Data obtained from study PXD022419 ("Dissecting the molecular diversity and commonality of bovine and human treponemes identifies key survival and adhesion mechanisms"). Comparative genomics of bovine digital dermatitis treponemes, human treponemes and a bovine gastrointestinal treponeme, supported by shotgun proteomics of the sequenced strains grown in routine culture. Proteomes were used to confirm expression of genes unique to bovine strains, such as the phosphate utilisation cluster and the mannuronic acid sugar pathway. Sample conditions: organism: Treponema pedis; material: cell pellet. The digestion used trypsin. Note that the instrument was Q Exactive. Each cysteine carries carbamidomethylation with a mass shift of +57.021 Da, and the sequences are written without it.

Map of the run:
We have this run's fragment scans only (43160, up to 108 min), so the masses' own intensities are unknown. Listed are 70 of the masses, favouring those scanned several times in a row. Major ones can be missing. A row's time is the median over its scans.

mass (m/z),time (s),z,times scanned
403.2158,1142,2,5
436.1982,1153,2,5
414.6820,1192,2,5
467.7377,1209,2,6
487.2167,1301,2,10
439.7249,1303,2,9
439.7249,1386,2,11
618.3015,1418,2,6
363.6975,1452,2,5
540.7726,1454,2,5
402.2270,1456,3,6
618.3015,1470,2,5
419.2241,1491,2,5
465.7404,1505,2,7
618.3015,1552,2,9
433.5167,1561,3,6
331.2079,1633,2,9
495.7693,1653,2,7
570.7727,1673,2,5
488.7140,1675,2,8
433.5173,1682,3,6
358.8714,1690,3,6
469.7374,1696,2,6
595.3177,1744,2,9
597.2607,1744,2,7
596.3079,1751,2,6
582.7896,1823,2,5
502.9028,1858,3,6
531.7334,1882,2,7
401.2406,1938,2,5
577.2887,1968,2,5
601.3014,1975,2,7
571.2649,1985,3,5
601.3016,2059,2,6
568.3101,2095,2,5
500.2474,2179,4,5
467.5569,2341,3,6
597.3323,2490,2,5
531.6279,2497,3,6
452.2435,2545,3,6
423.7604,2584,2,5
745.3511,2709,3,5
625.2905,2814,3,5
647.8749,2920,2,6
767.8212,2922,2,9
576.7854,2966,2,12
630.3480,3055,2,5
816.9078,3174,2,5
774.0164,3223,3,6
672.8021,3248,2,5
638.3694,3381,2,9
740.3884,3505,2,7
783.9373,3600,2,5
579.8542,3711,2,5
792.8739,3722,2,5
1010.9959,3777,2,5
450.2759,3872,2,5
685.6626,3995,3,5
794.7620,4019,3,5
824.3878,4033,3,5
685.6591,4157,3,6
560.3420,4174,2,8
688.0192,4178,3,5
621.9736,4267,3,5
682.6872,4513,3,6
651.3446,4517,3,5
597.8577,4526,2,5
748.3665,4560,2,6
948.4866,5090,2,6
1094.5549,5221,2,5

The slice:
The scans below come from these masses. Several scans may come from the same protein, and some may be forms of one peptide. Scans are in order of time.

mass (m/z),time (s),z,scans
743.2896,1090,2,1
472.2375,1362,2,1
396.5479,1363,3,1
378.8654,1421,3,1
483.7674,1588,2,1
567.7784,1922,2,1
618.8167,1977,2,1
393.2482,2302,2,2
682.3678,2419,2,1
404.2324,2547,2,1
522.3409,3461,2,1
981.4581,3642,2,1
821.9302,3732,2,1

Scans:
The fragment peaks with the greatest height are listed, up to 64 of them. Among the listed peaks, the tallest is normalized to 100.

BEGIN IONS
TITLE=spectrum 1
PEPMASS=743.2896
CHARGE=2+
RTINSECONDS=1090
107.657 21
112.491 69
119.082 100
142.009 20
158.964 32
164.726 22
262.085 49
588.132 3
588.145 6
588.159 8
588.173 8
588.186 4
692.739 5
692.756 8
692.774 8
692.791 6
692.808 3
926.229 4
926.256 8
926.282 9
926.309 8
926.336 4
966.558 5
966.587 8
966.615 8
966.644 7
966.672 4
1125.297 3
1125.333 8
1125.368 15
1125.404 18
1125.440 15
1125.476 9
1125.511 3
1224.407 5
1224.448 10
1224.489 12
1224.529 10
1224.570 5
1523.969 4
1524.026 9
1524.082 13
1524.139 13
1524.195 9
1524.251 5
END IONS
Likeliest peptide: no confident match

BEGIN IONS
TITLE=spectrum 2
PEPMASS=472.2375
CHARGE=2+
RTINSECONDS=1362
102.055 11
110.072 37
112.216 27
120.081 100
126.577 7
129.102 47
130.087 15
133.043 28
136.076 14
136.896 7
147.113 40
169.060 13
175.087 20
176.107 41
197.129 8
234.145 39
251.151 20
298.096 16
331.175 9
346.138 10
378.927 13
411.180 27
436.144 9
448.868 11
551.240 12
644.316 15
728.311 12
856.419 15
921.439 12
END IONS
Likeliest peptide: unidentified

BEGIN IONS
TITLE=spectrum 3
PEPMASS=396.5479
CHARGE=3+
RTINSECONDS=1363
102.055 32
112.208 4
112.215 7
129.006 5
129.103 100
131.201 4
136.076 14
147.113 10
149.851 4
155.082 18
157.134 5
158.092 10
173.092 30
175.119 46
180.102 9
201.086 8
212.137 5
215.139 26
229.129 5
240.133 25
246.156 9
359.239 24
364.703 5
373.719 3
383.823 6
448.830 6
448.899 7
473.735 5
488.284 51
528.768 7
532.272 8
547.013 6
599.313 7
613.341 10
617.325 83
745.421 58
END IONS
Likeliest peptide: IEAEKEELAR
ID confidence: almost certain, 99%
Ions assigned: 617.325 y5 | 745.421 y6 | 488.284 y4 | 175.119 y1 | 102.055 imm(E) | 173.092 internal EA-CO | 215.139 a2 | 359.239 y3 | 158.092 y1-NH3 | 246.156 y2 | 201.086 internal EA | 528.768 y9-H2O(2+) | 599.313 y5-H2O | 364.703 y6-NH3(2+) | 229.129 y2-NH3

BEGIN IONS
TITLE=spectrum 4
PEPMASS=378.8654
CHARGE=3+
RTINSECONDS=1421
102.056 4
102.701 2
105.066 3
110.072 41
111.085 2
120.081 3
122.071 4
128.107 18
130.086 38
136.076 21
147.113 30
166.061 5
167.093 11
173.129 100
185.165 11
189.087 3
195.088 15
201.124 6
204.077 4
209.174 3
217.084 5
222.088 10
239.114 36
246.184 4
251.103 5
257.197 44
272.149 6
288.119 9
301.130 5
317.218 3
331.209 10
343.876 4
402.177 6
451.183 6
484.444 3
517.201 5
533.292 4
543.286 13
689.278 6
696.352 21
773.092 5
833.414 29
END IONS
Likeliest peptide: SITHYSEAVK
ID confidence: almost certain, 99%
Ions assigned: 173.129 a2 | 110.072 imm(H) | 130.086 y1-NH3 | 239.114 internal TH | 147.113 y1 | 833.414 y7 | 136.076 imm(Y) | 696.352 y6 | 288.119 internal SEA | 402.177 internal THY | 201.124 b2 | 451.183 internal YSEA | 517.201 internal HYSE | 301.130 internal HY | 251.103 internal YS | 246.184 y2 | 533.292 y5 | 102.056 imm(E) | 317.218 y3

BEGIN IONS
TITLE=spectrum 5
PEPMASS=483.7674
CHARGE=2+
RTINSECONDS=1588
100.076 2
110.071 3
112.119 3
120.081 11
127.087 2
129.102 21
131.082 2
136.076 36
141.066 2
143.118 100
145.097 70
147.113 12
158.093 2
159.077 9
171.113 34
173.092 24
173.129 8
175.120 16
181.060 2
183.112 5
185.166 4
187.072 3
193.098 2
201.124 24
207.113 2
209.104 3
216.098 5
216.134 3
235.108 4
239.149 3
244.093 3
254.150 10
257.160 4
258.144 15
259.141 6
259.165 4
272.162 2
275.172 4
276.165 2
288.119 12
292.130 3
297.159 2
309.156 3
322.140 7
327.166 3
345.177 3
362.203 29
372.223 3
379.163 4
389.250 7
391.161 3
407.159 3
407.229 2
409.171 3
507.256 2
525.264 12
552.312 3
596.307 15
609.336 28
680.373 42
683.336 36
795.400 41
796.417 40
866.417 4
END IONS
Likeliest peptide: AVLSAYSQK
ID confidence: almost certain, 99%
Ions assigned: 143.118 a2 | 796.417 y7 | 683.336 y6 | 136.076 imm(Y) | 171.113 b2 | 362.203 y3 | 201.124 internal LS | 129.102 y1-H2O | 596.307 y5 | 258.144 y2-NH3 | 147.113 y1 | 525.264 y4 | 254.150 internal LSA-H2O | 159.077 internal SA | 173.129 internal LS-CO | 322.140 internal SAY | 183.112 internal LS-H2O | 216.098 internal SQ | 275.172 y2 | 257.160 y2-H2O | 379.163 internal YSQ | 235.108 internal AY | 345.177 y3-NH3 | 409.171 internal SAYS | 207.113 internal AY-CO | 272.162 internal LSA | 507.256 y4-H2O | 141.066 internal SA-H2O | 131.082 internal SA-CO
Likely co-fragmented peptide: TADAGYLTR/2 at m/z 484.25, with 173.092 b2 | 175.120 y1 | 276.165 y2 | 288.119 b3 | 389.250 y3 | 552.312 y4 | 609.336 y5 | 680.373 y6 | 795.400 y7

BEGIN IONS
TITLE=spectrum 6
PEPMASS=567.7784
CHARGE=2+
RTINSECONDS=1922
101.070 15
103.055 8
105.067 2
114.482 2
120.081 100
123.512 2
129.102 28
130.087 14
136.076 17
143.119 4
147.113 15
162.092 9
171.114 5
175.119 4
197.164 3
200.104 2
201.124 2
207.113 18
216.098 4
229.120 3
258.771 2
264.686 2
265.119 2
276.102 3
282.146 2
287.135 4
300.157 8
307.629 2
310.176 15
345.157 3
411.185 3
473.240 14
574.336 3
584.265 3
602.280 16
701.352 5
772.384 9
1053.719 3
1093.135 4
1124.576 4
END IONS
Likeliest peptide: FSQAVEYYK
ID confidence: almost certain, 99%
Ions assigned: 120.081 imm(F) | 129.102 y1-H2O | 207.113 a2 | 136.076 imm(Y) | 602.280 y4 | 101.070 imm(Q) | 147.113 y1 | 310.176 y2 | 130.087 y1-NH3 | 473.240 y3 | 772.384 y6 | 300.157 internal AVE | 701.352 y5 | 171.114 internal AV | 143.119 internal AV-CO | 216.098 internal SQ | 287.135 internal SQA | 345.157 b3-H2O | 229.120 internal VE | 282.146 internal AVE-H2O | 200.104 internal QA | 201.124 internal VE-CO

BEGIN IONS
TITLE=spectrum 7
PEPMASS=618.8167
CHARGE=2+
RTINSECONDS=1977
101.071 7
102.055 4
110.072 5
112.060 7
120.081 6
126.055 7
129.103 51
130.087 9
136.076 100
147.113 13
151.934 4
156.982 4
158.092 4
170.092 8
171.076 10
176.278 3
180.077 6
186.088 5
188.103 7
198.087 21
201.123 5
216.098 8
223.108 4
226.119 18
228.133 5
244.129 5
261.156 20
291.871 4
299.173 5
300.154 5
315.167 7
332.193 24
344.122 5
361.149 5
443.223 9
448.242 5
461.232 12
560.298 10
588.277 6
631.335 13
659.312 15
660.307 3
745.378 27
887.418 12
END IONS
Likeliest peptide: QSYLNAVEANK
ID confidence: almost certain, 99%
Ions assigned: 136.076 imm(Y) | 129.103 y1-H2O | 745.378 y7 | 332.193 y3 | 198.087 b2-H2O | 261.156 y2 | 659.312 b6-H2O | 147.113 y1 | 631.335 y6 | 461.232 y4 | 887.418 b8-H2O | 560.298 y5 | 443.223 y4-H2O | 130.087 y1-NH3 | 216.098 b2 | 101.071 a1 | 315.167 y3-NH3 | 188.103 a2 | 588.277 b5-H2O | 186.088 internal NA | 361.149 b3-H2O | 244.129 y2-NH3 | 300.154 internal AVE | 228.133 internal LN | 102.055 imm(E) | 158.092 internal NA-CO | 660.307 b6-NH3

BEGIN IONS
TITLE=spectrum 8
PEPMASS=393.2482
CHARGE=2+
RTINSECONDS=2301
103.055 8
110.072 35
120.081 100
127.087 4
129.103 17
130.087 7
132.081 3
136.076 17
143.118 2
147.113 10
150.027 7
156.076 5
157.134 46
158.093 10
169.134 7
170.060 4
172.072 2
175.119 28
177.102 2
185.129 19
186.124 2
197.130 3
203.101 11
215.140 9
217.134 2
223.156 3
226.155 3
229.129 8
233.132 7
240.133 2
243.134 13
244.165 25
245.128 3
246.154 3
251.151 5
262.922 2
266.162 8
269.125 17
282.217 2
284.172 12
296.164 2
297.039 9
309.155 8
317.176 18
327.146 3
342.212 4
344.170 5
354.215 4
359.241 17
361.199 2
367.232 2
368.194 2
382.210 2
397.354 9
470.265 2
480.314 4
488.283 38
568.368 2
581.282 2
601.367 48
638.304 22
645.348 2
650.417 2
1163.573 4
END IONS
Likeliest peptide: ALIELAR
ID confidence: highly likely, 90%
Ions assigned: 601.367 y5 | 157.134 a2 | 488.283 y4 | 175.119 y1 | 185.129 b2 | 359.241 y3 | 158.093 y1-NH3 | 229.129 y2-NH3 | 342.212 y3-NH3 | 246.154 y2

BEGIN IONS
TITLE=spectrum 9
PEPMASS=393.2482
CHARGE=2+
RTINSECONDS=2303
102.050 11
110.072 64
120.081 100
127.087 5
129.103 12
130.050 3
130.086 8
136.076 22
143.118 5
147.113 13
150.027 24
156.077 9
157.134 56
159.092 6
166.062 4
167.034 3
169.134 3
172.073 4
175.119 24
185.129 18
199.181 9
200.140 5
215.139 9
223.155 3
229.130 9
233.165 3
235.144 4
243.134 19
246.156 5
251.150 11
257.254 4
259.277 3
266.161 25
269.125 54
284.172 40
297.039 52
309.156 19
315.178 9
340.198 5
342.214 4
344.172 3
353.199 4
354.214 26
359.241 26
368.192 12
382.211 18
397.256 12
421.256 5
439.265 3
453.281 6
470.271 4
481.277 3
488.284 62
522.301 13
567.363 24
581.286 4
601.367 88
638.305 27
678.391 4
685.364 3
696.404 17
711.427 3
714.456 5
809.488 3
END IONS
Same precursor as scan 8 and at about the same time. Recurring here: that scan's b2, y1, y2, y3, y4 and y5.
Likeliest peptide: ALIELAR
ID confidence: almost certain, 98%
Ions assigned: 601.367 y5 | 488.284 y4 | 157.134 a2 | 359.241 y3 | 175.119 y1 | 185.129 b2 | 229.130 y2-NH3 | 714.456 y6 | 246.156 y2 | 470.271 y4-H2O | 342.214 y3-NH3
Likely co-fragmented peptide: VPGNIEGLIHK/3 at m/z 392.90, with 147.113 y1 | 284.172 y2 | 368.192 b4 | 397.256 y3 | 481.277 b5 | 567.363 y5 | 696.404 y6 | 809.488 y7

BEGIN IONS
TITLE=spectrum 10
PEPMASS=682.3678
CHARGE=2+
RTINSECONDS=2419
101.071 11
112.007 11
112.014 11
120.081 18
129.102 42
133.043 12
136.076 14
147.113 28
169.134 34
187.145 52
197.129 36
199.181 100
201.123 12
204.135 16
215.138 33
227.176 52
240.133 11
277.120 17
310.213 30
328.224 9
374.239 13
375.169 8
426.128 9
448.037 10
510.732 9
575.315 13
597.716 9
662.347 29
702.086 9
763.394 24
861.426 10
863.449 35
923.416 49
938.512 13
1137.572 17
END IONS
Likeliest peptide: LITLCTSGGSGLGK
ID confidence: almost certain, 99%
Ions assigned: 199.181 a2 | 227.176 b2 | 187.145 internal IT-CO | 129.102 y1-H2O | 197.129 internal IT-H2O | 215.138 internal IT | 310.213 b3-H2O | 662.347 y8 | 147.113 y1 | 763.394 y9 | 204.135 y2 | 374.239 y4 | 575.315 y7 | 133.043 imm(C(cam)) | 328.224 b3 | 375.169 internal TLC

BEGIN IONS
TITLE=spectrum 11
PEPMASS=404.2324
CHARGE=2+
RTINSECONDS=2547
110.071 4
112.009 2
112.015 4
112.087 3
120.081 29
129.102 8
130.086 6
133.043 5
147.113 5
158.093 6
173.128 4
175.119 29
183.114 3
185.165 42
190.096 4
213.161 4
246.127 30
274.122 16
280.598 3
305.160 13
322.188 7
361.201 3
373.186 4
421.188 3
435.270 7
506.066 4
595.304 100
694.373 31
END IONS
Likeliest peptide: not identified

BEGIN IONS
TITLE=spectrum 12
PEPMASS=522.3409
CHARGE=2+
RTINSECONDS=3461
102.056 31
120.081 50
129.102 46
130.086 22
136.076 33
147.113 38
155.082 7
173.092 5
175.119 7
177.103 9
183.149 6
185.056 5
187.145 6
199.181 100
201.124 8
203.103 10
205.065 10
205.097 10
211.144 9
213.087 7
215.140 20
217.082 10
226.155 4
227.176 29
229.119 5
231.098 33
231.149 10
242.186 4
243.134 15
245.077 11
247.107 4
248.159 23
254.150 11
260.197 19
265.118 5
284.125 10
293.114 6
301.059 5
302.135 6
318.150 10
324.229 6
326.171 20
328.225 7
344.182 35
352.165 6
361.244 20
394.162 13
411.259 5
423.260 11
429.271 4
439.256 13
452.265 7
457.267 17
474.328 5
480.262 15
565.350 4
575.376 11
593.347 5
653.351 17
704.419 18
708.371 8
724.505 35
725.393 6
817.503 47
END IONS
Likeliest peptide: LILETLLTK
ID confidence: almost certain, 99%
Ions assigned: 199.181 a2 | 817.503 y7 | 129.102 y1-H2O | 147.113 y1 | 344.182 internal LET | 102.056 imm(E) | 227.176 b2 | 248.159 y2 | 130.086 y1-NH3 | 326.171 internal LET-H2O | 361.244 y3 | 704.419 y6 | 457.267 internal ILET | 575.376 y5 | 328.225 internal TLL | 474.328 y4 | 429.271 internal TLLT
Likely co-fragmented peptide: KFGFIDEATEYLK/3 at m/z 520.94, with 260.197 y2 | 423.260 y3 | 480.262 b4 | 593.347 b5 | 653.351 y5 | 708.371 b6

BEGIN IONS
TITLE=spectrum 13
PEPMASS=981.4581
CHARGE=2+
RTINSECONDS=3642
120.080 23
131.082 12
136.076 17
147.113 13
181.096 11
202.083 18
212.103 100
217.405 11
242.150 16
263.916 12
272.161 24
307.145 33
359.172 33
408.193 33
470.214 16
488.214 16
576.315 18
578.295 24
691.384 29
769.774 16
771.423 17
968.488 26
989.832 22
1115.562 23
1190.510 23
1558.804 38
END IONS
Likeliest peptide: SNPNFESAFYNLGITCK
ID confidence: almost certain, 99%
Ions assigned: 408.193 y3 | 359.172 internal PNF | 307.145 y2 | 691.384 y6 | 968.488 y8 | 578.295 y5 | 272.161 internal GIT | 1115.562 y9 | 120.080 imm(F) | 202.083 b2 | 136.076 imm(Y) | 488.214 internal PNFE | 147.113 y1

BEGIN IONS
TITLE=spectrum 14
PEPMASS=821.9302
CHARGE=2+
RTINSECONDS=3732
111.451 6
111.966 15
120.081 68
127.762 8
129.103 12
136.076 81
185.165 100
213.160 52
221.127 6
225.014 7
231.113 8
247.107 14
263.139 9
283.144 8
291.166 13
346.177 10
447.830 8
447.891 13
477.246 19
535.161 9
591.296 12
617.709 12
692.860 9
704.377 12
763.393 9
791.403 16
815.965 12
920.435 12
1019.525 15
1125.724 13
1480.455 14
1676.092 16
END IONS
Likeliest peptide: IVYTFVESLNWSGK
ID confidence: almost certain, 99%
Ions assigned: 185.165 a2 | 136.076 imm(Y) | 120.081 imm(F) | 213.160 b2 | 477.246 y4 | 791.403 y7 | 1019.525 y9 | 291.166 y3 | 920.435 y8 | 129.103 y1-H2O | 591.296 y5 | 704.377 y6 | 263.139 internal VY

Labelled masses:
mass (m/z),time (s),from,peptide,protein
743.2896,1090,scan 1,unassigned,-
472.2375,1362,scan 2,unassigned,-
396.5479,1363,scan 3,IEAEKEELAR,TPR protein (S5ZUV2)
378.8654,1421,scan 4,SITHYSEAVK,TPR protein (S5ZUV2)
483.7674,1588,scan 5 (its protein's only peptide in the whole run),AVLSAYSQK,Uncharacterized protein (S6A2H3) (rests on one peptide)
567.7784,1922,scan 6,FSQAVEYYK,TPR protein (S5ZUV2)
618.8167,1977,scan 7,QSYLNAVEANK,TPR protein (S5ZUV2)
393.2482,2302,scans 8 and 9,ALIELAR,TPR protein (S5ZUV2)
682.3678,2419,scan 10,LITLCTSGGSGLGK,Flavodoxin (S6A3U6)
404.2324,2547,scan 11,unassigned,-
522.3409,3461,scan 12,LILETLLTK,TPR protein (S5ZUV2)
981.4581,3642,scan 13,SNPNFESAFYNLGITCK,TPR protein (S5ZUV2)
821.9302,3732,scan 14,IVYTFVESLNWSGK,Flavodoxin (S6A3U6)

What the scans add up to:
- Scans 3, 4, 6, 7, 8, 9, 12 and 13: 7 peptides of TPR protein (TPE_1490, S5ZUV2, Treponema pedis). These scans cover residues 36-45, 393-409, 434-440, 448-456, 555-565, 621-630 and 691-699 of its 716 residues.
- Scans 10 and 14: 2 peptides of Flavodoxin (TPE_1376, S6A3U6, Treponema pedis). These scans cover residues 117-130 and 132-145 of its 182 residues.